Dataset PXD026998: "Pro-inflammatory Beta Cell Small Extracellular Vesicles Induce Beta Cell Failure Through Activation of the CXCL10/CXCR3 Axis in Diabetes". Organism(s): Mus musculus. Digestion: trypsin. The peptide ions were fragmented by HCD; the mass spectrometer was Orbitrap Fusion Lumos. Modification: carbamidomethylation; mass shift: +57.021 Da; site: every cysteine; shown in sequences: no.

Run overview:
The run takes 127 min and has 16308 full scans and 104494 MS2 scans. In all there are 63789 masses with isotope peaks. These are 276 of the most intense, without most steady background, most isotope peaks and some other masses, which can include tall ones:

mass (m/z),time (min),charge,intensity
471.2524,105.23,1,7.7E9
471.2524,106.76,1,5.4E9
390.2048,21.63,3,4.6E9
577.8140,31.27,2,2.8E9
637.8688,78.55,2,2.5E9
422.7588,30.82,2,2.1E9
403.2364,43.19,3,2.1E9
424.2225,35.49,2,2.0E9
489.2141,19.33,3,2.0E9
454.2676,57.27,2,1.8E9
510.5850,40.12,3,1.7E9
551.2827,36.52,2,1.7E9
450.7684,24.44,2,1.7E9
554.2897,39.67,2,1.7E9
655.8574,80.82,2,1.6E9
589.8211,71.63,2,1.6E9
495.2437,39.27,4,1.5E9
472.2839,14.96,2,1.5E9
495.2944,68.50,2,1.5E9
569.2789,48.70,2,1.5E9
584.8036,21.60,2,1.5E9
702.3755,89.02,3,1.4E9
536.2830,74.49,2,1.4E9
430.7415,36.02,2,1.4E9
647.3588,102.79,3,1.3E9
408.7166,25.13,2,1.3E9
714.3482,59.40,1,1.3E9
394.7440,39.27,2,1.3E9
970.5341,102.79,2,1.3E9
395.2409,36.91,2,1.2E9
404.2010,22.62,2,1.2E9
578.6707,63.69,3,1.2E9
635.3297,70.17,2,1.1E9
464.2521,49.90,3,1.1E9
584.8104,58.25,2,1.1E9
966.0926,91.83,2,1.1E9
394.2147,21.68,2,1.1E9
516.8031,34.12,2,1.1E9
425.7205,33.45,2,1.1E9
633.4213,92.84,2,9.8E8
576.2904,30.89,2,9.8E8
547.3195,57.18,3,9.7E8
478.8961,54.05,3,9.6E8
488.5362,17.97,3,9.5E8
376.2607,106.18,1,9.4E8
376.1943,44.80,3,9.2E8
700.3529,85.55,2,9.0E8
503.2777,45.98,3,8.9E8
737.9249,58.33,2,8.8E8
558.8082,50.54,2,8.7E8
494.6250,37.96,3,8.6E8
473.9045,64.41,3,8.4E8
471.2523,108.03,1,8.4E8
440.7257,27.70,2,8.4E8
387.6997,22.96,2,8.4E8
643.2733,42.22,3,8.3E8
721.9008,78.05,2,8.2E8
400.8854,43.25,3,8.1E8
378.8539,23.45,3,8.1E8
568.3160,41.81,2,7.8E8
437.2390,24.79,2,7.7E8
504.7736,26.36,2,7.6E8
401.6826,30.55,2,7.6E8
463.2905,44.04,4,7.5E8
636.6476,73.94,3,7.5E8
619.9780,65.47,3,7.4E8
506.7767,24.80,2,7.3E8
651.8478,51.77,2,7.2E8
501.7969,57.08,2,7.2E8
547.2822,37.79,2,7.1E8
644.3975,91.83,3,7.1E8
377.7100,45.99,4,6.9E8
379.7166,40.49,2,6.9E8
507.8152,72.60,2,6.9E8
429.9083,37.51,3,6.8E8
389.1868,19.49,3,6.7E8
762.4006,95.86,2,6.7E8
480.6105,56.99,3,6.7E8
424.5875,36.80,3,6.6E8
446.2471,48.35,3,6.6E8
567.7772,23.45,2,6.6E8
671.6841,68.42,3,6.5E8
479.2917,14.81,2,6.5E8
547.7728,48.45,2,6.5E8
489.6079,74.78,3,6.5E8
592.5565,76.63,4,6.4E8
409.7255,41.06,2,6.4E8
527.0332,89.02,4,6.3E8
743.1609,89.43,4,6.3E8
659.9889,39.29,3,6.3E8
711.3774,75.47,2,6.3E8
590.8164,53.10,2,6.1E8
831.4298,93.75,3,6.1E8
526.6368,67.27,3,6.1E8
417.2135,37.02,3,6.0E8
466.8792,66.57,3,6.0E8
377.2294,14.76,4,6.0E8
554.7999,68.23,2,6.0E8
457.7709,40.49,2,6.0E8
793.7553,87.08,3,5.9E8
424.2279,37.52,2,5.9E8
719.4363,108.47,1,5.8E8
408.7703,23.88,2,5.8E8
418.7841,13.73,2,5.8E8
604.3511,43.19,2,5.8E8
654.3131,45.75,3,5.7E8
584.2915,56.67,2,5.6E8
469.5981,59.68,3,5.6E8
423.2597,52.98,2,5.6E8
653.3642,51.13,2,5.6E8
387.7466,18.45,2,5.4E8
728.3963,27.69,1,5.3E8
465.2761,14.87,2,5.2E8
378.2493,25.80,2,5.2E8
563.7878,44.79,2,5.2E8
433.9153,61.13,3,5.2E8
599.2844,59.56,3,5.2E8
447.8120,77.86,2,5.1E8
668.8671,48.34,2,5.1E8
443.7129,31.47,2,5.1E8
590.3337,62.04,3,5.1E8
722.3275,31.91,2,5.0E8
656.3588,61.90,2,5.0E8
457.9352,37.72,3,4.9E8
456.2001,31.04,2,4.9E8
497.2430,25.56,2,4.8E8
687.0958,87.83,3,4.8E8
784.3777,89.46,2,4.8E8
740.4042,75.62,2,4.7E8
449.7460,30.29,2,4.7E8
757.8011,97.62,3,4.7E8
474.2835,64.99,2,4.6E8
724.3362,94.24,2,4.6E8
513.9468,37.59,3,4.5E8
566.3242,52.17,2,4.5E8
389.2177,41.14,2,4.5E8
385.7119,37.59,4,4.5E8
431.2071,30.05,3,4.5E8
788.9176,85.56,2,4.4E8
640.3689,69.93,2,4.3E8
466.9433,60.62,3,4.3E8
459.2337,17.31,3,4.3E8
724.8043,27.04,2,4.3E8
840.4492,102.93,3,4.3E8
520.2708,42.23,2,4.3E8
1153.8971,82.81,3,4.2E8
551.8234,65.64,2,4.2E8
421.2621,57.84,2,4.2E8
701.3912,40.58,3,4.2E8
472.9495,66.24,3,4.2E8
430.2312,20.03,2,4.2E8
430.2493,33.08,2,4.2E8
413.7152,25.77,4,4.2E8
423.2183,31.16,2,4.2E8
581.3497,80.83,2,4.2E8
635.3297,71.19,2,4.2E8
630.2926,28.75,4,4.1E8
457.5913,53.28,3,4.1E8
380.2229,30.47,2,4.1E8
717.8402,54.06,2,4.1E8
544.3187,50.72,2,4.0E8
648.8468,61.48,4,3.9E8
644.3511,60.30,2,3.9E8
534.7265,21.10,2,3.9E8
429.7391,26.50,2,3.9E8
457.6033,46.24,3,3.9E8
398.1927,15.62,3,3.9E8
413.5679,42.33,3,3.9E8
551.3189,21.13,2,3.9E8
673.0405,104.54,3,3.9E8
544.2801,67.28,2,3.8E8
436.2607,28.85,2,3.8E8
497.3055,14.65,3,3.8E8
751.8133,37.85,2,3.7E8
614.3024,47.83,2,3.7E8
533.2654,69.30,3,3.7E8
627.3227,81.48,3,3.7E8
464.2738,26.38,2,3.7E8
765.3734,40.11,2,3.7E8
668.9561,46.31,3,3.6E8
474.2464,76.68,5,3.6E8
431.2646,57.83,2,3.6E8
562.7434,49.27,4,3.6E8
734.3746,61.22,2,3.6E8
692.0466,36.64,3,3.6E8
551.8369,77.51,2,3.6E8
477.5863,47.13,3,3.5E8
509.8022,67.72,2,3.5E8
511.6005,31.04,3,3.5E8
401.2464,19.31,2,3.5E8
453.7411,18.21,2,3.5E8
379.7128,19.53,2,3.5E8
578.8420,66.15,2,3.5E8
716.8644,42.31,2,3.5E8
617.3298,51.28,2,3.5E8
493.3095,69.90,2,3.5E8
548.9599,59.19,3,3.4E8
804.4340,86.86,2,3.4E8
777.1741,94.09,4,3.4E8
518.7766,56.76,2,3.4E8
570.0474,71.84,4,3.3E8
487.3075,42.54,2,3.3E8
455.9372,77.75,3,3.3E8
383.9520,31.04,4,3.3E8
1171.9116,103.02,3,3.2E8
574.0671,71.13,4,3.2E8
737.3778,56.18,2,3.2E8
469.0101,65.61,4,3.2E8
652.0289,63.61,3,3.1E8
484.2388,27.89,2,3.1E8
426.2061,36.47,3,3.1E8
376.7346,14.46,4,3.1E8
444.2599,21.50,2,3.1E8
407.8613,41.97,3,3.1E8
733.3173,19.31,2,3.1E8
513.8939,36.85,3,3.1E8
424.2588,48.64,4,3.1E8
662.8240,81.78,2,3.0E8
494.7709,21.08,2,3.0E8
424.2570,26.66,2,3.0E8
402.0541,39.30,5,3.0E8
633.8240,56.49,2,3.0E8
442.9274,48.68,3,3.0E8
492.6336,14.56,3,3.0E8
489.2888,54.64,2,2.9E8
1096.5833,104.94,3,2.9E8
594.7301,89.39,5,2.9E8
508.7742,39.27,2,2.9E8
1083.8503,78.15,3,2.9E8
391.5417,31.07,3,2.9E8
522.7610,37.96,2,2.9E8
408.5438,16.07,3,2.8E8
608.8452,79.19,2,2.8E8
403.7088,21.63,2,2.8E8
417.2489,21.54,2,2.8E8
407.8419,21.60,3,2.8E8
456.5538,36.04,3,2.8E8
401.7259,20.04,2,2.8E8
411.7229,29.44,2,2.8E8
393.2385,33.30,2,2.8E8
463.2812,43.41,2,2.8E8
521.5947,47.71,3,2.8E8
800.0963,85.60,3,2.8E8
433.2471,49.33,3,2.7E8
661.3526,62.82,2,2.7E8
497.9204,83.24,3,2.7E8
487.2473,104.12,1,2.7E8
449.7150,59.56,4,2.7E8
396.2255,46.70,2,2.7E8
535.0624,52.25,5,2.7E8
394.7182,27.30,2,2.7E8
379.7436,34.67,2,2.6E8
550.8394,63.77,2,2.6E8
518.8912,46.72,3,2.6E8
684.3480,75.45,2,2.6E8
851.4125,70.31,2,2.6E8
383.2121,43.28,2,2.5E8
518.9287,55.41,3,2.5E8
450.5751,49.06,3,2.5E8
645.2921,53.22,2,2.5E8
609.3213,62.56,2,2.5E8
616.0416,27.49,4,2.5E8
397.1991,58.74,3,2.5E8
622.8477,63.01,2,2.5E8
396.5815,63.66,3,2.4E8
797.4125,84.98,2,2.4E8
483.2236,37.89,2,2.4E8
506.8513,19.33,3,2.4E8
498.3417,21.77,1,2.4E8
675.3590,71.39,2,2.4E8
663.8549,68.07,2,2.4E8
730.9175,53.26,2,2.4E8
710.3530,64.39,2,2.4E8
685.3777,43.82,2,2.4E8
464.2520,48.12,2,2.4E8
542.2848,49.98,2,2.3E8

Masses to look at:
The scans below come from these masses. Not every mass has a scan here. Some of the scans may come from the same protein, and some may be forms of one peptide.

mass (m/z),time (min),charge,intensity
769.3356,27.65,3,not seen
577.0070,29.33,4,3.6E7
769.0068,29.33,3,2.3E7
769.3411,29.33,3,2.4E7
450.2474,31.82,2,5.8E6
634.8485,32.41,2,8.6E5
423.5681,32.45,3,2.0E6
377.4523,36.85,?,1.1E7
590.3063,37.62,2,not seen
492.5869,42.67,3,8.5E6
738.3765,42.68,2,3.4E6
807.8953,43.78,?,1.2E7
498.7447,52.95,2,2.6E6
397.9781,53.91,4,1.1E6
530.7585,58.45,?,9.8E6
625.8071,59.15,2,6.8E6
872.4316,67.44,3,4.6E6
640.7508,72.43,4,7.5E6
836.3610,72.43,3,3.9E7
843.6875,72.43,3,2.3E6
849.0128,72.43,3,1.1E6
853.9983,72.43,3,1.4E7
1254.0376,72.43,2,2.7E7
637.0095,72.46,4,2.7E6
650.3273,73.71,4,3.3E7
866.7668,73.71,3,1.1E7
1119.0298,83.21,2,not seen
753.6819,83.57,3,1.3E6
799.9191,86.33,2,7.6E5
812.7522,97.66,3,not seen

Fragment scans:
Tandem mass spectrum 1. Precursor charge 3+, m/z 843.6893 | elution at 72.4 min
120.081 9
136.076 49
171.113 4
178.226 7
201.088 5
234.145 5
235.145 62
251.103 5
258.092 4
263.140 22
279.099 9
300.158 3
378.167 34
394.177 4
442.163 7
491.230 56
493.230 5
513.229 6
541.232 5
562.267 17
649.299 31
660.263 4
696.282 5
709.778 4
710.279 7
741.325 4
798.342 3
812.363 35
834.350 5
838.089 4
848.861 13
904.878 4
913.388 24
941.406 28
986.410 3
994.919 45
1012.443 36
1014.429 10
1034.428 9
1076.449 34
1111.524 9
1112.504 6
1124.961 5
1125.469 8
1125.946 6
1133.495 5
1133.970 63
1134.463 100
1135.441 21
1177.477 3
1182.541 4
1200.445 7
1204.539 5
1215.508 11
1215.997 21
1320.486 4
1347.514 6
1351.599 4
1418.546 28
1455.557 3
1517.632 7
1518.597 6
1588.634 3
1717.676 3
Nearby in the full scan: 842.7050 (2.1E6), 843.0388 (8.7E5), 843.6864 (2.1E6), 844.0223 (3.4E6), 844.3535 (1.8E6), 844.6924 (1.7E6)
Assigned peaks: y2 +SK at 234.145; y3 +C at 394.177; y4 +P at 491.230; y5 +A at 562.267; y6 +S at 649.299; y7 +Y at 812.363; y8 +E at 941.406; y9 +A at 1012.443; y10 +V at 1111.524; y11 +A at 1182.541; y14++ +DE[Cation:Na]F at 798.342; y15++ +T at 848.861; y16++ +E at 913.388; y17++ +Y at 994.919; y18++ +Y at 1076.449; y19++ +D at 1133.970; y20++ +Y at 1215.508; b2 +VY at 263.140; b3 +D at 378.167; b4 +Y at 541.232; b9 at 1200.445; b10 +F at 1347.514; b11 +A at 1418.546; b12 +V at 1517.632; b13 +A at 1588.634; b14 +E at 1717.676; y16-NH3++ at 904.878; y17-NH3++ at 986.410; y19-H2O++ at 1124.961; a2 at 235.145; internal AV at 171.113; internal AE at 201.088; internal YS at 251.103; internal PC at 258.092; internal YD at 279.099; internal VAE at 300.158; internal YDY at 442.163; immonium F at 120.081; immonium Y at 136.076; y19-H2O++ isotope at 1125.469; y19++ isotope at 1134.463
Suggested sequence: VYDYYETDEFAVAEYSAPCSK, carrying a sodium ion in place of a proton (+21.982 Da) at an undetermined site
Match probability: 90%

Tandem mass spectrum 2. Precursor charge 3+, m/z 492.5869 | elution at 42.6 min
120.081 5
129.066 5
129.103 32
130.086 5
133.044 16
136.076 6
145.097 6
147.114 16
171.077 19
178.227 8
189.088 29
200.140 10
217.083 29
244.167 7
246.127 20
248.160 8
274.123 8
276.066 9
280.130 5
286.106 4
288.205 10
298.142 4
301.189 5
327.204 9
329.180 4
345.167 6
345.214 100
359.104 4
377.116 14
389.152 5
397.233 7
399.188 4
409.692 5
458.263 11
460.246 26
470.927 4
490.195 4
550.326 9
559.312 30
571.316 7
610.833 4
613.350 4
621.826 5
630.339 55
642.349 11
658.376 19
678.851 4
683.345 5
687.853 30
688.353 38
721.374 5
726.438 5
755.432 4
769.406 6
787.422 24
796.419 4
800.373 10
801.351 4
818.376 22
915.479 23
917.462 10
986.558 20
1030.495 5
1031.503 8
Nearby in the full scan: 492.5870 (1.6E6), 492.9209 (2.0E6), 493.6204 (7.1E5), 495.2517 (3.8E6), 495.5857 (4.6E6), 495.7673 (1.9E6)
Assigned peaks: y1 +K at 147.114; y2 +T at 248.160; y3 +P at 345.214; y4 +D at 460.246; y5 +V at 559.312; y6 +V at 658.376; y7 +E at 787.422; y8++ +K at 458.263; y9 +A at 986.558; y10++ +I at 550.326; y11++ +C at 630.339; y12++ +D at 687.853; b2 +TD at 217.083; b3 +C at 377.116; b4 +I at 490.195; b6++ +AK at 345.167; b7 +E at 818.376; b7++ at 409.692; y1-H2O at 129.103; y1-NH3 at 130.086; y3-H2O at 327.204; y7-H2O at 769.406; y11-NH3++ at 621.826; y12-H2O++ at 678.851; b3-H2O at 359.104; b7-H2O at 800.373; b7-NH3 at 801.351; a2 at 189.088; internal AK at 200.140; internal CI-CO at 246.127; internal CI at 274.123; internal DC at 276.066; internal DCI at 389.152; immonium C(cam) at 133.044; y12++ isotope at 688.353
Suggested sequence: TDCIAKEVVDPTK
Match probability: 99%

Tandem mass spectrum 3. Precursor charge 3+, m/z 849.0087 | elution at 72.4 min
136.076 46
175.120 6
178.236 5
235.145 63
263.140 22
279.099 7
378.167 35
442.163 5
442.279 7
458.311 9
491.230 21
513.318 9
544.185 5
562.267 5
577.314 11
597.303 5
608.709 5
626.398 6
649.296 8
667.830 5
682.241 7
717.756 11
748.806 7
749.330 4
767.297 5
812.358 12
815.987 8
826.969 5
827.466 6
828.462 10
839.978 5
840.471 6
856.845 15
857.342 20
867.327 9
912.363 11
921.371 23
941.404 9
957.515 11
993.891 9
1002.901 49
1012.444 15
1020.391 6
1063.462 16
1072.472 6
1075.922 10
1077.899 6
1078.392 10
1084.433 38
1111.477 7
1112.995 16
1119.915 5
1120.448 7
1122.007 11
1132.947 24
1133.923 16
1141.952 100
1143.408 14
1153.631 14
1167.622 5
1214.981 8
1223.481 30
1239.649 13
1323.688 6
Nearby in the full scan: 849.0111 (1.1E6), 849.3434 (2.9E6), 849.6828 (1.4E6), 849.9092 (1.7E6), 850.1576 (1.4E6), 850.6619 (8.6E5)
Against scan 1, the neutral mass is about 15.96 Da heavier. The peaks in common include that scan's b2, b3, y4, y5, y6, y7, y8 and y9. Moved by the same mass, divided by the ion's charge: that scan's y15++ to 856.845, y16++ to 921.371, y17++ to 1002.901, y18++ to 1084.433, y19++ to 1141.952.
Assigned peaks: y4 at 491.230; y5 +A at 562.267; y6 +S at 649.296; y7 +Y at 812.358; y8 +E at 941.404; y9 +A at 1012.444; y13++ at 748.806; y15++ +TD at 856.845; y16++ +E at 921.371; y17++ +Y at 1002.901; y18++ +Y at 1084.433; y19++ +D at 1141.952; y20++ +Y at 1223.481; y20+++ at 815.987; b2 +VY at 263.140; b3 +D at 378.167; y16-H2O++ at 912.363; y17-H2O++ at 993.891; y18-NH3++ at 1075.922; y19-H2O++ at 1132.947; a2 at 235.145; internal YD at 279.099; internal YDY at 442.163; immonium Y at 136.076; y15++ isotope at 857.342
Suggested sequence: VYDYYETDEFAVAEYSAPCSK plus a calcium ion in place of two protons (+37.947 Da), site not determined
Match probability: 90%

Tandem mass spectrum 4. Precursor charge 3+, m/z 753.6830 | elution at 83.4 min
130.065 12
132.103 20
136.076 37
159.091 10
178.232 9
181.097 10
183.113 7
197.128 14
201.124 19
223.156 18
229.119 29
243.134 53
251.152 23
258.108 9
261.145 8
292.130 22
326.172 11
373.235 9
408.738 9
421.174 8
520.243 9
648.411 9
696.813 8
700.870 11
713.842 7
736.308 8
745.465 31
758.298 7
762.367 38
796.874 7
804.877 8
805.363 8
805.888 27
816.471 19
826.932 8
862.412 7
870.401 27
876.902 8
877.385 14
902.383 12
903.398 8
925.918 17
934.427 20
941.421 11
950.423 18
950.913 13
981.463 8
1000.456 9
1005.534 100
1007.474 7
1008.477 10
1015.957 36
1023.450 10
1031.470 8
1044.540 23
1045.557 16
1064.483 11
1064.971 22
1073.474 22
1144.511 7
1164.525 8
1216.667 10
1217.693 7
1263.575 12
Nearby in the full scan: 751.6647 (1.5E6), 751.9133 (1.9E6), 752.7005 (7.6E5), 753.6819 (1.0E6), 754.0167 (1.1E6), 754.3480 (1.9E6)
Assigned peaks: y1 +L at 132.103; y2 +E at 261.145; y9 at 1144.511; y12++ +PGK at 713.842; y13++ +P at 762.367; y14++ +S at 805.888; y15++ +E at 870.401; y16++ +Q at 934.427; y17++ +Y at 1015.957; y18++ +D at 1073.474; b2 +LD at 229.119; b4 +YQ at 520.243; b6 +ES at 736.308; b16++ at 950.423; b18++ +VE at 1064.483; y2-H2O at 243.134; y14-H2O++ at 796.874; y16-NH3++ at 925.918; y18-NH3++ at 1064.971; b14-NH3++ at 805.363; b16-H2O++ at 941.421; a2 at 201.124; internal QE at 258.108; internal YQ at 292.130; internal YQE at 421.174; immonium Y at 136.076; immonium W at 159.091
Suggested sequence: LDYQESPPGKEISCWSVEL with a sodium ion in place of a proton (+21.982 Da); the site is not settled
Match probability: 90%

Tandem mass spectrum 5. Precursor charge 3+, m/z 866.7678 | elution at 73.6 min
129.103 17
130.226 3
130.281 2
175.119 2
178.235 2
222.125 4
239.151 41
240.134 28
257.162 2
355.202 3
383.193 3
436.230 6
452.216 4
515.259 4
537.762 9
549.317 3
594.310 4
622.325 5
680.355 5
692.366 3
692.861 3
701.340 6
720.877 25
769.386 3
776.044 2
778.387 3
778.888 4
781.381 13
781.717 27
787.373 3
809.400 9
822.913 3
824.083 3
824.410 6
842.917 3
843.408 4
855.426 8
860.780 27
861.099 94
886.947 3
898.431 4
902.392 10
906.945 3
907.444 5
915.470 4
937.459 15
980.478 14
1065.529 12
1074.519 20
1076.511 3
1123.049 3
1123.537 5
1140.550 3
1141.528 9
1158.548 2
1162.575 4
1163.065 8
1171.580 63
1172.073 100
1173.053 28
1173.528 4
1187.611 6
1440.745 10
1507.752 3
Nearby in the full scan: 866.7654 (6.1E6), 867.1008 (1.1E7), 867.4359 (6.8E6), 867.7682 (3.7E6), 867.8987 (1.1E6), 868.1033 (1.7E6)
Assigned peaks: y1 +R at 175.119; y4 +GGF at 436.230; y5 +I at 549.317; y6 +M at 680.355; y7 +E at 809.400; y8 +Q at 937.459; y9 +H at 1074.519; y9++ at 537.762; y10 +I at 1187.611; y10++ at 594.310; y12++ +PV at 692.366; y13 +G at 1440.745; y13++ at 720.877; y14++ +D at 778.387; y15++ +E at 842.917; y16++ +Q at 906.945; y17++ +F at 980.478; y19++ +GI at 1065.529; y20++ +D at 1123.049; y21++ +P at 1171.580; y21+++ at 781.381; y22+++ +K at 824.083; b2 +QK at 257.162; b10 at 1158.548; y16-NH3++ at 898.431; y21-H2O++ at 1162.575; y21-NH3++ at 1163.065; b2-H2O at 239.151; b2-NH3 at 240.134; b4-NH3 at 452.216; b6-NH3 at 622.325; b7-NH3 at 769.386; b10-H2O at 1140.550; b10-NH3 at 1141.528; b14-NH3 at 1507.752; b15-NH3++ at 822.913; b16-NH3++ at 886.947; precursor-NH3+++ at 861.099; internal PDGI at 383.193; y14++ isotope at 778.888; y21+++ isotope at 781.717; y22+++ isotope at 824.410; y16++ isotope at 907.444; y21++ isotope at 1172.073
Suggested sequence: QKPDGIFQEDGPVIHQEMIGGFR
Match probability: 99%

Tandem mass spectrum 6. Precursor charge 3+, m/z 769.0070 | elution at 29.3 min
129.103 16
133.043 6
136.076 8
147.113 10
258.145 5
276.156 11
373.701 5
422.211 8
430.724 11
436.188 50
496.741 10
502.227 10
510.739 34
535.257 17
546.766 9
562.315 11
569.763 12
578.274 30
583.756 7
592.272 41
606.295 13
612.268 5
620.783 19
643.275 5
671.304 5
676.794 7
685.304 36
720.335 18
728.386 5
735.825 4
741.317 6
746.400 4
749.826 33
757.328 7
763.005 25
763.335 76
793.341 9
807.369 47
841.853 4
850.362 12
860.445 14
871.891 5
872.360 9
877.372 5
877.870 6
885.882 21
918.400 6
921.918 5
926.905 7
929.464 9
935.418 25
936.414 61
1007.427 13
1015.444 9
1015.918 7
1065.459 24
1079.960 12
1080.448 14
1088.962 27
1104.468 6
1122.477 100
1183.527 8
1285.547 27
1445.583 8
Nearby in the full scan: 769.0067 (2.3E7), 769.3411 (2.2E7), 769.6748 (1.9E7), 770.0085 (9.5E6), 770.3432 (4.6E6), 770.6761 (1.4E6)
Assigned peaks: y1 +K at 147.113; y2 +E at 276.156; y3 +C at 436.188; y4 +V at 535.257; y5 +A at 606.295; y6 +N at 720.335; y7 +S at 807.369; y8 +E at 936.414; y9 +E at 1065.459; y10 +G at 1122.477; y11 +Y at 1285.547; y11++ at 643.275; y12 +C at 1445.583; y15++ +PSN at 872.360; y17++ +RN at 1007.427; y18++ +Y at 1088.962; b4 at 562.315; b6 +PS at 746.400; b6++ at 373.701; b7 +N at 860.445; b7++ at 430.724; b8++ +C at 510.739; b9 +Y at 1183.527; b9++ at 592.272; b10++ +G at 620.783; b11++ +E at 685.304; b12++ +E at 749.826; b13++ +S at 793.341; b14++ +N at 850.362; b15++ +A at 885.882; b16++ +V at 935.418; b18++ +CE at 1079.960; y1-H2O at 129.103; y2-H2O at 258.145; y8-H2O at 918.400; y10-H2O at 1104.468; y18-NH3++ at 1080.448; b6-H2O at 728.386; b7-NH3++ at 422.211; b8-NH3++ at 502.227; b9-NH3++ at 583.756; b10-NH3++ at 612.268; b11-NH3++ at 676.794; b12-NH3++ at 741.317; b14-NH3++ at 841.853; b15-NH3++ at 877.372; b16-NH3++ at 926.905; precursor-H2O+++ at 763.005; precursor-NH3+++ at 763.335; immonium C(cam) at 133.043; immonium Y at 136.076; b15-NH3++ isotope at 877.870
Suggested sequence: KYRNPSNCYGEESNAVCEK
Match probability: 99%

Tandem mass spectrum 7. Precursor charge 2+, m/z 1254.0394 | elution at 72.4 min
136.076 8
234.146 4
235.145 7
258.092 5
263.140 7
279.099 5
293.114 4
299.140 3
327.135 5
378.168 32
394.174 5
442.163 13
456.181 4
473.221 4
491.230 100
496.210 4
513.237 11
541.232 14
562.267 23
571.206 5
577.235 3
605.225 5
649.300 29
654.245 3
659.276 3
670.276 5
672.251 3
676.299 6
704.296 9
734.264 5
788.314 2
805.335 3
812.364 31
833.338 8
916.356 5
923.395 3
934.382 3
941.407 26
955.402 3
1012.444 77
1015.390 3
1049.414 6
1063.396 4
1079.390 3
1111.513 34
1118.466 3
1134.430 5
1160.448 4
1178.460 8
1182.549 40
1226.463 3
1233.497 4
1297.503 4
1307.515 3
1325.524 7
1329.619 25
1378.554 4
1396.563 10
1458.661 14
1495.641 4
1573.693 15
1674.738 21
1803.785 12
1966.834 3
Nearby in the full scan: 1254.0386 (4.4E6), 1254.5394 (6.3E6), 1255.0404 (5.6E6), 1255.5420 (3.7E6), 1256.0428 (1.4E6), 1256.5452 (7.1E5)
Relative to scan 1, this peptide measures about 21.98 Da lighter. The peaks in common include that scan's y4, y5, y6, y7, y8, y9, y10 and y11. Moved by the same mass: scan 1's b9 to 1178.460, b10 to 1325.524, b11 to 1396.563, b12 to 1495.641.
Assigned peaks: y2 +SK at 234.146; y3 +C at 394.174; y4 +P at 491.230; y5 +A at 562.267; y6 +S at 649.300; y7 +Y at 812.364; y8 +E at 941.407; y9 +A at 1012.444; y10 +V at 1111.513; y11 +A at 1182.549; y12 +F at 1329.619; y13 +E at 1458.661; y14 +D at 1573.693; y15 +T at 1674.738; y16 +E at 1803.785; y17 +Y at 1966.834; b2 +VY at 263.140; b3 +D at 378.168; b4 +Y at 541.232; b5 +Y at 704.296; b6 +E at 833.338; b7 +T at 934.382; b8 +D at 1049.414; b9 +E at 1178.460; b10 +F at 1325.524; b11 +A at 1396.563; b12 +V at 1495.641; y4-H2O at 473.221; y8-H2O at 923.395; b9-H2O at 1160.448; b10-H2O at 1307.515; b11-H2O at 1378.554; a2 at 235.145; a4 at 513.237; a5 at 676.299; internal PC at 258.092; internal YD at 279.099; internal YE at 293.114; internal YY-CO at 299.140; internal YY at 327.135; internal YDY at 442.163; internal YYE at 456.181; internal DYYE at 571.206; internal YDYY at 605.225; immonium Y at 136.076
Suggested sequence: VYDYYETDEFAVAEYSAPCSK
Match probability: 99%

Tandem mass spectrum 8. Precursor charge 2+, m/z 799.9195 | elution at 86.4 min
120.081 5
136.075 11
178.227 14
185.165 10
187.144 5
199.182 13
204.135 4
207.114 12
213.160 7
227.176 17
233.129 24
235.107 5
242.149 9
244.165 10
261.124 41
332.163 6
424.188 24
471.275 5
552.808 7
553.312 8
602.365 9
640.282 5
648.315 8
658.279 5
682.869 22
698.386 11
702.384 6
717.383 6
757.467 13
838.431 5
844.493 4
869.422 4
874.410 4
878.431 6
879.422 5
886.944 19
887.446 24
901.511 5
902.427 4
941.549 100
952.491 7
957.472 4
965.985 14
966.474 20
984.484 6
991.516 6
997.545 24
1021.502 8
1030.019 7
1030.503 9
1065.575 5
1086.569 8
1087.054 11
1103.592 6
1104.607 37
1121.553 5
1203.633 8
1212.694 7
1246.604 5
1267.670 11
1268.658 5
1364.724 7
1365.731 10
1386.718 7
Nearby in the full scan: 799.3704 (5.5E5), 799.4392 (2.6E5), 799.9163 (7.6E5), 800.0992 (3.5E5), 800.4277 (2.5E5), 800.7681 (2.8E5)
Assigned peaks: y2 +PK at 244.165; y7 at 757.467; y8 +S at 844.493; y9 +P at 941.549; y9++ at 471.275; y10 +Y at 1104.607; y10++ at 552.808; y11 +Y at 1267.670; y12 +P at 1364.724; y12++ at 682.869; b2 +SF at 235.107; b3 +P at 332.163; b5-H2O at 640.282; a2 at 207.114; internal PYY at 424.188; immonium F at 120.081; immonium Y at 136.075; y10++ isotope at 553.312; y12 isotope at 1365.731
Suggested sequence: SFPYYPSPGVLFPK
Match probability: 99%
Protein: Heterochromatin protein 1-binding protein 3 (Hp1bp3, Q3TEA8)

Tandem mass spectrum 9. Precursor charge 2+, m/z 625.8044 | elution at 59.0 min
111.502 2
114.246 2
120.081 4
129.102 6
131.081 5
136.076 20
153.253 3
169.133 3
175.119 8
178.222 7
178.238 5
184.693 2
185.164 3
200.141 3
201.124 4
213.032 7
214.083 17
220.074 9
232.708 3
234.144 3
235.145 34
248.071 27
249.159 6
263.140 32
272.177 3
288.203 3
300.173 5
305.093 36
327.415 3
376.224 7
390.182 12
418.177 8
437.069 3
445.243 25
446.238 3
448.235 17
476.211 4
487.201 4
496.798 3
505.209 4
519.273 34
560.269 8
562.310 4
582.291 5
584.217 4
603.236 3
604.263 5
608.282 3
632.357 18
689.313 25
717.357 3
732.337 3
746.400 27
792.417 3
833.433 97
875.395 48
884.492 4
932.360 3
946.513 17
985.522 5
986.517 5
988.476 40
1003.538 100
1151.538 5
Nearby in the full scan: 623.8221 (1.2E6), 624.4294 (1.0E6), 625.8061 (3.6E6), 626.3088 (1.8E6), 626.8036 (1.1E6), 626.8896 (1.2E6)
Assigned peaks: y1 +R at 175.119; y2 +I at 288.203; y3 +C at 448.235; y4 +A at 519.273; y5 +L at 632.357; y6 +N at 746.400; y7 +S at 833.433; y8 +L at 946.513; y9 +G at 1003.538; y10++ +C at 582.291; b2 +SC at 248.071; b3 +G at 305.093; b4 +L at 418.177; b5 +S at 505.209; b7 +NL at 732.337; y9-H2O at 985.522; y9-NH3 at 986.517; b5-H2O at 487.201; a2 at 220.074; a4 at 390.182; internal LS at 201.124
Suggested sequence: SCGLSNLACIR
Match probability: 99%

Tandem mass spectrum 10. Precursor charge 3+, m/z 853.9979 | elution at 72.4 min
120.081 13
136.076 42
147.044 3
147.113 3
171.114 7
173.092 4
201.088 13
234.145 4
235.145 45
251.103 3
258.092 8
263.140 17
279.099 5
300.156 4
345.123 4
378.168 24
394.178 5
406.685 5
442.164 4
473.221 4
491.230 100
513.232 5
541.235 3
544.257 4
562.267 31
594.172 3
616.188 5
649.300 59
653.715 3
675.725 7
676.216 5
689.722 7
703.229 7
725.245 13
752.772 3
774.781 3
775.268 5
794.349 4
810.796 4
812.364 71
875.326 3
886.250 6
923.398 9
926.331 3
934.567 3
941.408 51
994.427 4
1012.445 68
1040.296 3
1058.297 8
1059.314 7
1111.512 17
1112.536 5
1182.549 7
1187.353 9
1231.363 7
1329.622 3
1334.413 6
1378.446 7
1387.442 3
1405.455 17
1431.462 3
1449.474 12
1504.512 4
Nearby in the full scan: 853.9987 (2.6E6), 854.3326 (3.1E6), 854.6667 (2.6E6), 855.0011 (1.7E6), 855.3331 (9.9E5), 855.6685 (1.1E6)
Against scan 7, the neutral mass is about 52.91 Da heavier. Shared peaks include that scan's y5, y6, y7, y8, y9, y10, y11 and y12. Shifted by that mass: scan 7's b6 to 886.250, b9 to 1231.363, b10 to 1378.446, b11 to 1449.474.
Assigned peaks: y1 +K at 147.113; y2 +S at 234.145; y3 +C at 394.178; y4 +P at 491.230; y5 +A at 562.267; y6 +S at 649.300; y7 +Y at 812.364; y7++ at 406.685; y8 +E at 941.408; y9 +A at 1012.445; y10 +V at 1111.512; y11 +A at 1182.549; y12 +F at 1329.622; b2 +VY at 263.140; b3 +D at 378.168; b4 +Y at 541.235; b6 +YE[Cation:Fe] at 886.250; b9 +TDE at 1231.363; b10 +F at 1378.446; b11 +A at 1449.474; y4-H2O at 473.221; y5-H2O at 544.257; y7-H2O at 794.349; y8-H2O at 923.398; y9-H2O at 994.427; b11-H2O at 1431.462; a2 at 235.145; internal AV at 171.114; internal AE-CO at 173.092; internal AE at 201.088; internal YS at 251.103; internal PC at 258.092; internal YD at 279.099; internal VAE at 300.156; internal PCS at 345.123; internal YDY at 442.164; immonium F at 120.081; immonium Y at 136.076
Suggested sequence: VYDYYETDEFAVAEYSAPCSK, carrying an iron(III) ion in place of three protons (+52.911 Da) at an undetermined site
Match probability: 90%

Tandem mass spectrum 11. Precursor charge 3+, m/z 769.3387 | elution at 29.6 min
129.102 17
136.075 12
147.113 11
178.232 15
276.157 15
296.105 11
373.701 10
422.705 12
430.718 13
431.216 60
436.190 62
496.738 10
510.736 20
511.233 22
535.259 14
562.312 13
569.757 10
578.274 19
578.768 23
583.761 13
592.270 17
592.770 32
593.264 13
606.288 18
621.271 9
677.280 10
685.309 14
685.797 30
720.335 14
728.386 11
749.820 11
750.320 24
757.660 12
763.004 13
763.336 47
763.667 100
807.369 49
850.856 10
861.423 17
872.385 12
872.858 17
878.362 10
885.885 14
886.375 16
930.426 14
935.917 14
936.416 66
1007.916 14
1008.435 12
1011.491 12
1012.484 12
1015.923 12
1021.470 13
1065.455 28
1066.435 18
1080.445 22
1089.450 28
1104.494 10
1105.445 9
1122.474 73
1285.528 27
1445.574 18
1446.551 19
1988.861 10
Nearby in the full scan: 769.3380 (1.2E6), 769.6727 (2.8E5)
Against scan 6, the neutral mass is about 1.00 Da heavier. The peaks in common include scan 6's y5, y6, y7, y8, y9, y10, y11 and y12. Moved by the same mass, divided by the ion's charge: scan 6's b7 to 861.423, b7++ to 431.216, b8++ to 511.233, b9++ to 592.770, b10++ to 621.271.
Assigned peaks: y1 +K at 147.113; y2 +E at 276.157; y3 +C at 436.190; y4 +V at 535.259; y5 +A at 606.288; y6 +N at 720.335; y7 +S at 807.369; y8 +E at 936.416; y9 +E at 1065.455; y10 +G at 1122.474; y11 +Y at 1285.528; y12 +C at 1445.574; y15++ +PSN[Deamidated] at 872.858; y17++ +RN at 1007.916; y18++ +Y at 1089.450; b4 at 562.312; b6++ +PS at 373.701; b7 +N[Deamidated] at 861.423; b7++ at 431.216; b8 +C at 1021.470; b8++ at 511.233; b9++ +Y at 592.770; b10++ +G at 621.271; b11++ +E at 685.797; b12++ +E at 750.320; b14++ +SN at 850.856; b15++ +A at 886.375; b16++ +V at 935.917; b17++ +C at 1015.923; b18++ +E at 1080.445; y1-H2O at 129.102; y10-NH3 at 1105.445; b6-H2O at 728.386; b7-NH3++ at 422.705; b9-H2O++ at 583.761; b11-NH3++ at 677.280; precursor-H2O+++ at 763.336; precursor-NH3+++ at 763.667; immonium Y at 136.075
Suggested sequence: KYRNPSN[Deamidated]CYGEESNAVCEK
Match probability: 90%

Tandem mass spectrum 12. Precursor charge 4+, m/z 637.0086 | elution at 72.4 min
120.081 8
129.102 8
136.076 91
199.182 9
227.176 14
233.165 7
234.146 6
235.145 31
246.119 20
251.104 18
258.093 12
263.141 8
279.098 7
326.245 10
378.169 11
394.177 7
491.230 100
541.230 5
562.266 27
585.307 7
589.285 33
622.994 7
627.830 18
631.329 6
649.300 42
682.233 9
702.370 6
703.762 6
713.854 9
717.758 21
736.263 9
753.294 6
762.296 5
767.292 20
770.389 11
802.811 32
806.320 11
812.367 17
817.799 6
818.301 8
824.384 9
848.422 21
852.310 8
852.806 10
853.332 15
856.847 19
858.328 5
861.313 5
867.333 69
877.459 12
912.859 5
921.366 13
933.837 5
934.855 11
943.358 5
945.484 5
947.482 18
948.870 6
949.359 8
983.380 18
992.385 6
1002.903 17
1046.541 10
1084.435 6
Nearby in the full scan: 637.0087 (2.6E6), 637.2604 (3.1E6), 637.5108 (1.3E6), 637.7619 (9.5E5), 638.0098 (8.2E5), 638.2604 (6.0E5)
Same neutral mass as scan 3, in a different charge state and at about the same time. The peaks in common include scan 3's y4, y5, y6, y7, y15++, y16++, y17++ and y18++.
Assigned peaks: y2 +SK at 234.146; y3 +C at 394.177; y4 +P at 491.230; y4++ at 246.119; y5 +A at 562.266; y6 +S at 649.300; y7 +Y at 812.367; y14++ at 806.320; y15++ +T at 856.847; y16++ +E at 921.366; y17++ +Y at 1002.903; y18++ +Y at 1084.435; b2 +VY at 263.141; b3 +D at 378.169; b4 +Y at 541.230; y1-H2O at 129.102; y16-NH3++ at 912.859; a2 at 235.145; internal YS at 251.104; internal PC at 258.093; internal YD at 279.098; immonium F at 120.081; immonium Y at 136.076
Suggested sequence: VYDYYETDEFAVAEYSAPCSK with a calcium ion in place of two protons (+37.947 Da) (unlocalised)
Match probability: 90%

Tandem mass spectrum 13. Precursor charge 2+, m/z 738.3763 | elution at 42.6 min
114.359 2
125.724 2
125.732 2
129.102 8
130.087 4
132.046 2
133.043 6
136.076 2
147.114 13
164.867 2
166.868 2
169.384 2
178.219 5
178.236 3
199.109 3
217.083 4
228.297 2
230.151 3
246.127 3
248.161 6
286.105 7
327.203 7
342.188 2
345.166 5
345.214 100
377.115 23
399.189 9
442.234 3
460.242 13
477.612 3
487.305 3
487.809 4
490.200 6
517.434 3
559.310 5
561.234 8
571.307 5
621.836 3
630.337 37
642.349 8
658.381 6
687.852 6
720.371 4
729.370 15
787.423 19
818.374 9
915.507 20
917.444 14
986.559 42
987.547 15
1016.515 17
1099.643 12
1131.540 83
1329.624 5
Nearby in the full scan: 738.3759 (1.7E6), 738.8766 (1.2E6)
Same neutral mass as scan 2, in a different charge state and at about the same time. Shared peaks include that scan's y3, y4, y5, y6, y7, y9, y11++ and y12++.
Assigned peaks: y1 +K at 147.114; y2 +T at 248.161; y3 +P at 345.214; y4 +D at 460.242; y5 +V at 559.310; y6 +V at 658.381; y7 +E at 787.423; y8 +K at 915.507; y9 +A at 986.559; y10 +I at 1099.643; y11++ +C at 630.337; y12++ +D at 687.852; b2 +TD at 217.083; b3 +C at 377.115; b4 +I at 490.200; b5 +A at 561.234; b6++ +K at 345.166; b7 +E at 818.374; b8 +V at 917.444; b9 +V at 1016.515; b10 +D at 1131.540; b12 +PT at 1329.624; y1-H2O at 129.102; y1-NH3 at 130.087; y2-H2O at 230.151; y3-H2O at 327.203; y4-H2O at 442.234; precursor-H2O++ at 729.370; internal PT at 199.109; immonium C(cam) at 133.043
Suggested sequence: TDCIAKEVVDPTK
Match probability: 99%

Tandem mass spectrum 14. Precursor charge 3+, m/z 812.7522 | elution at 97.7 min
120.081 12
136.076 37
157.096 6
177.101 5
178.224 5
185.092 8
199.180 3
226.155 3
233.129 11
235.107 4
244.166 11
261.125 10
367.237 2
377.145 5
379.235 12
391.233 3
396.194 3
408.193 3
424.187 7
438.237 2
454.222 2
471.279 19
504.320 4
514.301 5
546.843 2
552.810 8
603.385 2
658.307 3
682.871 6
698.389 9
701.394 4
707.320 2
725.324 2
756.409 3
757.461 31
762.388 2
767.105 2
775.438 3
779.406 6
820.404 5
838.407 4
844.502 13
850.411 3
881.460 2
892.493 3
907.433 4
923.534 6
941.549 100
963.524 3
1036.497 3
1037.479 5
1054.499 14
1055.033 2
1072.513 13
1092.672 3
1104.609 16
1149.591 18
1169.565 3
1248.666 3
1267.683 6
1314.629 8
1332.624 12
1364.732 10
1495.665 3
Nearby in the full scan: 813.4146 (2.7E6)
Relative to scan 8, the neutral mass is about 837.41 Da heavier. The peaks in common include scan 8's y8, y9, y9++, y10, y10++, y11, y12 and y12++. Shifted by that mass: that scan's b2 to 1072.513 (b10 here), b3 to 1169.565 (b11 here).
Assigned peaks: y2 +PK at 244.166; y3 +F at 391.233; y4 +L at 504.320; y5 +V at 603.385; y7 +PG at 757.461; y7++ at 379.235; y8 +S at 844.502; y9 +P at 941.549; y9++ at 471.279; y10 +Y at 1104.609; y10++ at 552.810; y11 +Y at 1267.683; y12 +P at 1364.732; y12++ at 682.871; y13++ +F at 756.409; b7 at 725.324; b8 +L at 838.407; b10 +SF at 1072.513; b11 +P at 1169.565; b12 +Y at 1332.624; y2-H2O at 226.155; y9-H2O at 923.534; b7-H2O at 707.320; b8-H2O at 820.404; b9-H2O at 907.433; b10-H2O at 1054.499; b12-H2O at 1314.629; a2 at 177.101; internal GV at 157.096; internal PS at 185.092; internal PY-CO at 233.129; internal FS at 235.107; internal PY at 261.125; internal PGVL at 367.237; internal FPY at 408.193; internal PYY at 424.187; internal PSPGV at 438.237; internal PGVLF at 514.301; immonium F at 120.081; immonium Y at 136.076
Suggested sequence: GFSGTFQLSFPYYPSPGVLFPK
Match probability: 99%
Protein: Heterochromatin protein 1-binding protein 3 (Hp1bp3, Q3TEA8)

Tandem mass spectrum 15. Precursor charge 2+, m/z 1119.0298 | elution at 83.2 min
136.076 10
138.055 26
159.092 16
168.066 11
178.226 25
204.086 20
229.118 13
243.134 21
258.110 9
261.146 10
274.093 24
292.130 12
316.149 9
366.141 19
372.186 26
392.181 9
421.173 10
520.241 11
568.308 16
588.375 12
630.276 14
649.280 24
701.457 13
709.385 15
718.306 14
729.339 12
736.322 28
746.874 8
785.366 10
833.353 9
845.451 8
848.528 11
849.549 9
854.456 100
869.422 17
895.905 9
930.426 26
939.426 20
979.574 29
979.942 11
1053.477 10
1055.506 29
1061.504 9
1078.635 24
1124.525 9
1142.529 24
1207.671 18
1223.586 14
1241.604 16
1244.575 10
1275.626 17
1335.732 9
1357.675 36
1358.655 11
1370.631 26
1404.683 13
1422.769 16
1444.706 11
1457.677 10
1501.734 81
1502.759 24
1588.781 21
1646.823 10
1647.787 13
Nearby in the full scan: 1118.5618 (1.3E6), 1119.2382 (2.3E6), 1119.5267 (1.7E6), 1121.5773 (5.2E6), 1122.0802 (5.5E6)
Against scan 4, the neutral mass is about 21.98 Da lighter. The peaks in common include scan 4's b2, b4, b6 and y2. Moved by the same mass, divided by the ion's charge: scan 4's b16++ to 939.426, b18++ to 1053.477.
Assigned peaks: y2 +EL at 261.146; y12 at 1404.683; y13 +P at 1501.734; y14 +S at 1588.781; b2 +LD at 229.118; b3 +Y at 392.181; b4 +Q at 520.241; b5 +E at 649.280; b6 +S at 736.322; b7 +P at 833.353; b8 +P at 930.426; b11 +GKE at 1244.575; b12 +I at 1357.675; b13 +S at 1444.706; b15++ +CW at 895.905; b16++ +S at 939.426; b18++ +VE at 1053.477; y2-H2O at 243.134; b6-H2O at 718.306; b17-H2O++ at 979.942; internal SVE at 316.149; internal YQE at 421.173; immonium Y at 136.076; immonium W at 159.092
Suggested sequence: LDYQESPPGKEISCWSVEL
Match probability: 99%

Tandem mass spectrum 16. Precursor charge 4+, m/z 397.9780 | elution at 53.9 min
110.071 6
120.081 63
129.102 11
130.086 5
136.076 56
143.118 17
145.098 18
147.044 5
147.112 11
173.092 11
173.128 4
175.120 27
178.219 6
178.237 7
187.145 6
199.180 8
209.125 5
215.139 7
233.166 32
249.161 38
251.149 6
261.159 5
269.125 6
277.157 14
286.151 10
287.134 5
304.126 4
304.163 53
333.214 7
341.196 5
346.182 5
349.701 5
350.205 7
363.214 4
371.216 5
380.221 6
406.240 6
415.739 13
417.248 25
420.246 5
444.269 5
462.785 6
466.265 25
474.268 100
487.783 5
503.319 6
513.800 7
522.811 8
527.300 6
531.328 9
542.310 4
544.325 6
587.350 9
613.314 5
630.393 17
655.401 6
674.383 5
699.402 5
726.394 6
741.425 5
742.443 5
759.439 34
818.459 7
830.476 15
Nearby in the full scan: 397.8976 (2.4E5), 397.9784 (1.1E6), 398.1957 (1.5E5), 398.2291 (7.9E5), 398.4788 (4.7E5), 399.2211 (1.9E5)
Assigned peaks: y1 +R at 175.120; y2 +E at 304.163; y3 +L at 417.248; y3++ at 209.125; y4 +G at 474.268; y5 +L at 587.350; y6 +S at 674.383; b2 +YI at 277.157; b4 +IH at 527.300; b5 +K at 655.401; b6 +Y at 818.459; y2-H2O at 286.151; y2-NH3 at 287.134; a2 at 249.161; internal IH at 251.149; internal IHKY at 542.310; immonium H at 110.071; immonium Y at 136.076
Suggested sequence: YIIHKYPSLGLER
Match probability: 99%
Protein: Heterochromatin protein 1-binding protein 3 (Hp1bp3, Q3TEA8)

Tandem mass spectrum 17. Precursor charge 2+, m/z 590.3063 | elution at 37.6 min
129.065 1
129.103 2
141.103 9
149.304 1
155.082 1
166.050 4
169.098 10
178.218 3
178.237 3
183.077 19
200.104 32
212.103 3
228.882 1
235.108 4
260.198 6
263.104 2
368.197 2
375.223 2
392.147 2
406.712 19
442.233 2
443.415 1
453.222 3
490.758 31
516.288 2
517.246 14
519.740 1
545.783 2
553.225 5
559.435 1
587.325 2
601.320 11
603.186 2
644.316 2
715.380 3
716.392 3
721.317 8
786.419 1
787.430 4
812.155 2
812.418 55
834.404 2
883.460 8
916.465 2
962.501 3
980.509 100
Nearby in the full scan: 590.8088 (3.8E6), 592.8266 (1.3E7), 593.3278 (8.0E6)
Assigned peaks: y2 +LK at 260.198; y3 +D at 375.223; y5 +PE at 601.320; y7 +PN at 812.418; y7++ at 406.712; y8 +A at 883.460; y8++ at 442.233; y9 +P at 980.509; y9++ at 490.758; b2 +AQ at 200.104; b4 +PA at 368.197; y1-H2O at 129.103; y9-H2O at 962.501; y10-H2O++ at 545.783; b2-NH3 at 183.077; internal PA-CO at 141.103; internal PA at 169.098; internal PN at 212.103; internal PNPED at 553.225
Suggested sequence: AQPAPNPEDLK
Match probability: 99%

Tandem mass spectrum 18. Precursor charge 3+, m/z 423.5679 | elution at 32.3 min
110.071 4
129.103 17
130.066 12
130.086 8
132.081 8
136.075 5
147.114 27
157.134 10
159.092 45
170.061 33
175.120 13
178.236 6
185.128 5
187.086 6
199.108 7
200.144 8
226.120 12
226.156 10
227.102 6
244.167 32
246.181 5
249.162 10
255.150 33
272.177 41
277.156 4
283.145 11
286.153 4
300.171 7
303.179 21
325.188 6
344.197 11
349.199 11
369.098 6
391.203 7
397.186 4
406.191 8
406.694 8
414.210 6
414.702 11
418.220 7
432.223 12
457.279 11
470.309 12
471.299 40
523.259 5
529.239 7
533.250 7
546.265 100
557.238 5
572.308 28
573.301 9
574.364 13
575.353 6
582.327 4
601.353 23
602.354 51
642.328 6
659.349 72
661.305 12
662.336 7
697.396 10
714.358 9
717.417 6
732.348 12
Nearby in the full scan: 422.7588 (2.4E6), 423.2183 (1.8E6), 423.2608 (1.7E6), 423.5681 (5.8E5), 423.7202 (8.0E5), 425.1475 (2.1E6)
Assigned peaks: y1 +K at 147.114; y2 +V at 246.181; y4 +PQ at 471.299; y6 +PE at 697.396; y6++ at 349.199; b4 at 344.197; b5 +L at 457.279; b6 +D at 572.308; y1-H2O at 129.103; y1-NH3 at 130.086; y5-H2O at 582.327; b3-H2O at 255.150
Suggested sequence: KGSALDPEPQVK
Match probability: 99%
Protein: Heterochromatin protein 1-binding protein 3 (Hp1bp3, Q3TEA8)

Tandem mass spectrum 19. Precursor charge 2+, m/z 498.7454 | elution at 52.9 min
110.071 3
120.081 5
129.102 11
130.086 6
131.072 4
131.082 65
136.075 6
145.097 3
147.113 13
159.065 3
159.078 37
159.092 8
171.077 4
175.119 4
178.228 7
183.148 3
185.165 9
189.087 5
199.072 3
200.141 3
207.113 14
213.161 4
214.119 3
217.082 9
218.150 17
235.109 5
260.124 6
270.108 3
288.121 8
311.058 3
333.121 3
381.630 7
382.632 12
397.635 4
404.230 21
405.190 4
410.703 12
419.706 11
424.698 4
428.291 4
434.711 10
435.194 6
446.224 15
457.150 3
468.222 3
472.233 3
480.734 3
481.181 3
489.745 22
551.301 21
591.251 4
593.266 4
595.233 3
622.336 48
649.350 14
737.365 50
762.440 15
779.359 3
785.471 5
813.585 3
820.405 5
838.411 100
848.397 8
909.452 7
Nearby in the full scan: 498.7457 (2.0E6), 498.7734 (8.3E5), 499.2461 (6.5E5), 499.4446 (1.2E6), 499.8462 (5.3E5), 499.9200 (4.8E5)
Assigned peaks: y1 +K at 147.113; y2 +A at 218.150; y3 +W at 404.230; y4 +F at 551.301; y5 +A at 622.336; y6 +D at 737.365; y7 +T at 838.411; y7++ at 419.706; y8 +A at 909.452; b2 +SA at 159.078; b3 +T at 260.124; b6 +DAF at 593.266; y1-H2O at 129.102; y1-NH3 at 130.086; y2-H2O at 200.141; y7-H2O at 820.405; y7-H2O++ at 410.703; y8-H2O++ at 446.224; a2 at 131.082; precursor-H2O++ at 489.745; internal TD-CO at 189.087; internal TD-H2O at 199.072; internal TD at 217.082; internal ATD-H2O at 270.108; internal ATD at 288.121; internal AFW at 405.190; immonium F at 120.081; immonium W at 159.092
Suggested sequence: SATDAFWAK
Match probability: 99%

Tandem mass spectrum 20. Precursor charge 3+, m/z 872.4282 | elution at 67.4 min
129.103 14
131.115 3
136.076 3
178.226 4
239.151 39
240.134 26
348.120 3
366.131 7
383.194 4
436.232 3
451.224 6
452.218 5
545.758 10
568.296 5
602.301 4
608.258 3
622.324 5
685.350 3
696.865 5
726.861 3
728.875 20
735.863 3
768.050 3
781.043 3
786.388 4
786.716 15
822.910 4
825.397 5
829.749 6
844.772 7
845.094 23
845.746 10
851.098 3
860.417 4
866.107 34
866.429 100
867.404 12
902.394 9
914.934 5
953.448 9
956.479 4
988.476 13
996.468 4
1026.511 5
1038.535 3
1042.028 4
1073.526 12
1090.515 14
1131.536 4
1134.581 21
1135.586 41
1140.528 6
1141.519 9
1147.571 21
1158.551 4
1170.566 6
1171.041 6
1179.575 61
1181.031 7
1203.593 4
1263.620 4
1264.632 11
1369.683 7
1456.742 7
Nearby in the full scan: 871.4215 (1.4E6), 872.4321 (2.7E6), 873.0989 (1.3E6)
Assigned peaks: y4 at 436.232; y7 +EM[Oxidation]I at 825.397; y8 +Q at 953.448; y9 +H at 1090.515; y9++ at 545.758; y10 +I at 1203.593; y10++ at 602.301; y13 +GPV at 1456.742; y13++ at 728.875; y14++ +D at 786.388; y16++ +QE at 914.934; y17++ +F at 988.476; y19++ +GI at 1073.526; y21++ +PD at 1179.575; y21+++ at 786.716; b10 at 1158.551; y9-CH4SO at 1026.511; y17-CH4SO++ at 956.479; y21-CH4SO++ at 1147.571; y21-H2O++ at 1170.566; b2-H2O at 239.151; b2-NH3 at 240.134; b4-NH3 at 452.218; b6-NH3 at 622.324; b10-H2O at 1140.528; b10-NH3 at 1141.519; b15-NH3++ at 822.910; precursor-NH3+++ at 866.429; internal PDGI at 383.194
Suggested sequence: QKPDGIFQEDGPVIHQEM[Oxidation]IGGFR picked at isotope +1
Match probability: 85%
Other candidates: anything else 15%

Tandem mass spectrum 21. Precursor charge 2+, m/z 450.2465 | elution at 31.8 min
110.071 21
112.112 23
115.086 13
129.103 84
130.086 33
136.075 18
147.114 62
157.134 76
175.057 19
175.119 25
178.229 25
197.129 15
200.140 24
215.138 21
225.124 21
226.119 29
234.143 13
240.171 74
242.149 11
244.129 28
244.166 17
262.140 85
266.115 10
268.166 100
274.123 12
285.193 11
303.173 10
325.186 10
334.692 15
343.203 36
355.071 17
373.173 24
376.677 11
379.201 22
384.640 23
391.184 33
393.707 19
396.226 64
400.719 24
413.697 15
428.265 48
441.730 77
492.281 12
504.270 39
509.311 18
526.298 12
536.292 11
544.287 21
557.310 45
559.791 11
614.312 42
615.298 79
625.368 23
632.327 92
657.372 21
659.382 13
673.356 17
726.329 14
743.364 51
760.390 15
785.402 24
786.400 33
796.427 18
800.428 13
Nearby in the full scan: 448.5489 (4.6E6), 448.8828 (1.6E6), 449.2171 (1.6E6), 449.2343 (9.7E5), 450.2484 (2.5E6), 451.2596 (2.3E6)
Assigned peaks: y1 +K at 147.114; y2 +D at 262.140; y3 +E at 391.184; y4 +L at 504.270; y5 +Q at 632.327; y6 +Q at 760.390; b2 +[Delta:H(2)C(2)]-LQ at 268.166; b3 +Q at 396.226; b4 +L at 509.311; y1-H2O at 129.103; y1-NH3 at 130.086; y2-H2O at 244.129; y3-H2O at 373.173; y5-H2O at 614.312; y5-NH3 at 615.298; y6-NH3 at 743.364; b3-NH3 at 379.201; b4-NH3 at 492.281; a1 at 112.112; a2 at 240.171; precursor-NH3++ at 441.730
Suggested sequence: [Delta:H(2)C(2)]-LQQLEDK
Match probability: 90%

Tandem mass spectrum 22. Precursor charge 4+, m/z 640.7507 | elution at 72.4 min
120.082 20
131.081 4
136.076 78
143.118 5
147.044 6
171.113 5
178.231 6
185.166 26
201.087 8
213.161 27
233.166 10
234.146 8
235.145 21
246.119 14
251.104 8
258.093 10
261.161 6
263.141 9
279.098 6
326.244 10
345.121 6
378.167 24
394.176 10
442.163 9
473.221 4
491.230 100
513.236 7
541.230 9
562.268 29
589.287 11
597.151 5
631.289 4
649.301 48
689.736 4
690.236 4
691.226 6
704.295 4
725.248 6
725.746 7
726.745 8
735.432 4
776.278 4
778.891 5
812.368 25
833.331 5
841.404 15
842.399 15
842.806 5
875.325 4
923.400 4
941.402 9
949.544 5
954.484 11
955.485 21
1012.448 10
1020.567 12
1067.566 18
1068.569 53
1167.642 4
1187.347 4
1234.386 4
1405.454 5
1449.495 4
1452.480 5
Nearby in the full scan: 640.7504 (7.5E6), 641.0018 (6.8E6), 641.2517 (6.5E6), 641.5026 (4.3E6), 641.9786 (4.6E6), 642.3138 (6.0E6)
The same neutral mass as scan 10, in a different charge state and at about the same time. A modification may sit on another residue here, which would move the fragments between the two sites. Recurring here: that scan's y2, y3, y4, y5, y6, y7, y8 and y9.
Assigned peaks: y2 +SK at 234.146; y3 +C at 394.176; y4 +P at 491.230; y4++ at 246.119; y5 +A at 562.268; y6 +S at 649.301; y7 +Y at 812.368; y8 +E at 941.402; y9 +A at 1012.448; b2 +VY at 263.141; b3 +D at 378.167; b4 +Y at 541.230; b5 +Y at 704.295; b6 +E at 833.331; b11 at 1449.495; y4-H2O at 473.221; y6-H2O at 631.289; y8-H2O at 923.400; a2 at 235.145; a4 at 513.236; internal AV-CO at 143.118; internal AV at 171.113; internal AE at 201.087; internal YS at 251.104; internal PC at 258.093; internal YD at 279.098; internal PCS at 345.121; internal YDY at 442.163; immonium F at 120.082; immonium Y at 136.076
Suggested sequence: VYDYYETDEFAVAEYSAPCSK with an iron(III) ion in place of three protons (+52.911 Da); the site is not settled
Match probability: 90%

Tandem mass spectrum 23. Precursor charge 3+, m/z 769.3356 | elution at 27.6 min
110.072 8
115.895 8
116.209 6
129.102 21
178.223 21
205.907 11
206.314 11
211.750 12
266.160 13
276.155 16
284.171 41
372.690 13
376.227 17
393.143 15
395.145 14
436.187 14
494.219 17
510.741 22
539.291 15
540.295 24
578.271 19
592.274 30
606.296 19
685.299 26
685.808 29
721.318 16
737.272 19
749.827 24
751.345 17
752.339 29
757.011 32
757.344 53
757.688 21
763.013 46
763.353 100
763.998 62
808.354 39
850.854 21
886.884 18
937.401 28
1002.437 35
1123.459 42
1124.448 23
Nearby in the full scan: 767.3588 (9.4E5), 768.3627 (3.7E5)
The same precursor as scan 11, but 2 min earlier. A modification may sit on another residue here, which would move the fragments between the two sites. Recurring here: that scan's b14++, y2, y3 and y5.
Assigned peaks: y2 +EK at 276.155; y3 +C at 436.187; y5 +AV at 606.296; y6 +N[Deamidated] at 721.318; y7 +S at 808.354; y8 +E at 937.401; y10 +GE at 1123.459; b8++ at 510.741; b9++ +Y at 592.274; b11++ +GE at 685.299; b12++ +E at 749.827; b14++ +SN[Deamidated] at 850.854; y1-H2O at 129.102
Suggested sequence: KYRNPSNCYGEESN[Deamidated]AVCEK
Match probability: 90%

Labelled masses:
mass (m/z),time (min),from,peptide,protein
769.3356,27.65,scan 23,KYRNPSNCYGEESN[Deamidated]AVCEK,-
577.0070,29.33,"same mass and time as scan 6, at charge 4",KYRNPSNCYGEESNAVCEK,-
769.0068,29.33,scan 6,KYRNPSNCYGEESNAVCEK,-
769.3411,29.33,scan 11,KYRNPSN[Deamidated]CYGEESNAVCEK,-
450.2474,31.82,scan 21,[Delta:H(2)C(2)]-LQQLEDK,-
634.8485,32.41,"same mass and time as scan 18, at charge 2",KGSALDPEPQVK,Hp1bp3
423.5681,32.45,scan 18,KGSALDPEPQVK,Hp1bp3
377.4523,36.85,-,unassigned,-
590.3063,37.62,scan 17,AQPAPNPEDLK,-
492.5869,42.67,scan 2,TDCIAKEVVDPTK,-
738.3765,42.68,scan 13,TDCIAKEVVDPTK,-
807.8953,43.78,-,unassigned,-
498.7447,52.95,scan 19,SATDAFWAK,-
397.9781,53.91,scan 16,YIIHKYPSLGLER,Hp1bp3
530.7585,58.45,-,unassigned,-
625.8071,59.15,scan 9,SCGLSNLACIR,-
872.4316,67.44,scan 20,QKPDGIFQEDGPVIHQEM[Oxidation]IGGFR picked at isotope +1,-
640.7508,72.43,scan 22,VYDYYETDEFAVAEYSAPCSK with an iron(III) ion in place of three protons (+52.911 Da); the site is not settled,-
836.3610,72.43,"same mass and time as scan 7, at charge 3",VYDYYETDEFAVAEYSAPCSK,-
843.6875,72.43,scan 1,VYDYYETDEFAVAEYSAPCSK with a sodium ion in place of a proton (+21.982 Da) (unlocalised),-
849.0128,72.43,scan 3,VYDYYETDEFAVAEYSAPCSK with a calcium ion in place of two protons (+37.947 Da) (unlocalised),-
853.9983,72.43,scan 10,VYDYYETDEFAVAEYSAPCSK + an iron(III) ion in place of three protons (+52.911 Da) (site open),-
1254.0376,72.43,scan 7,VYDYYETDEFAVAEYSAPCSK,-
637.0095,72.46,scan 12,VYDYYETDEFAVAEYSAPCSK with a calcium ion in place of two protons (+37.947 Da) (unlocalised),-
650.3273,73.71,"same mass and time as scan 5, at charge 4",QKPDGIFQEDGPVIHQEMIGGFR,-
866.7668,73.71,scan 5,QKPDGIFQEDGPVIHQEMIGGFR,-
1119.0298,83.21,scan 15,LDYQESPPGKEISCWSVEL,-
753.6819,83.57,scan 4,LDYQESPPGKEISCWSVEL with a sodium ion in place of a proton (+21.982 Da) (unlocalised),-
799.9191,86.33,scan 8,SFPYYPSPGVLFPK,Hp1bp3
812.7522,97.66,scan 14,GFSGTFQLSFPYYPSPGVLFPK,Hp1bp3

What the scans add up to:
- Scans 8, 14, 16 and 18: 4 peptides of Heterochromatin protein 1-binding protein 3 (Hp1bp3, Q3TEA8). These scans cover residues 188-200, 247-258 and 404-425 of its 554 residues.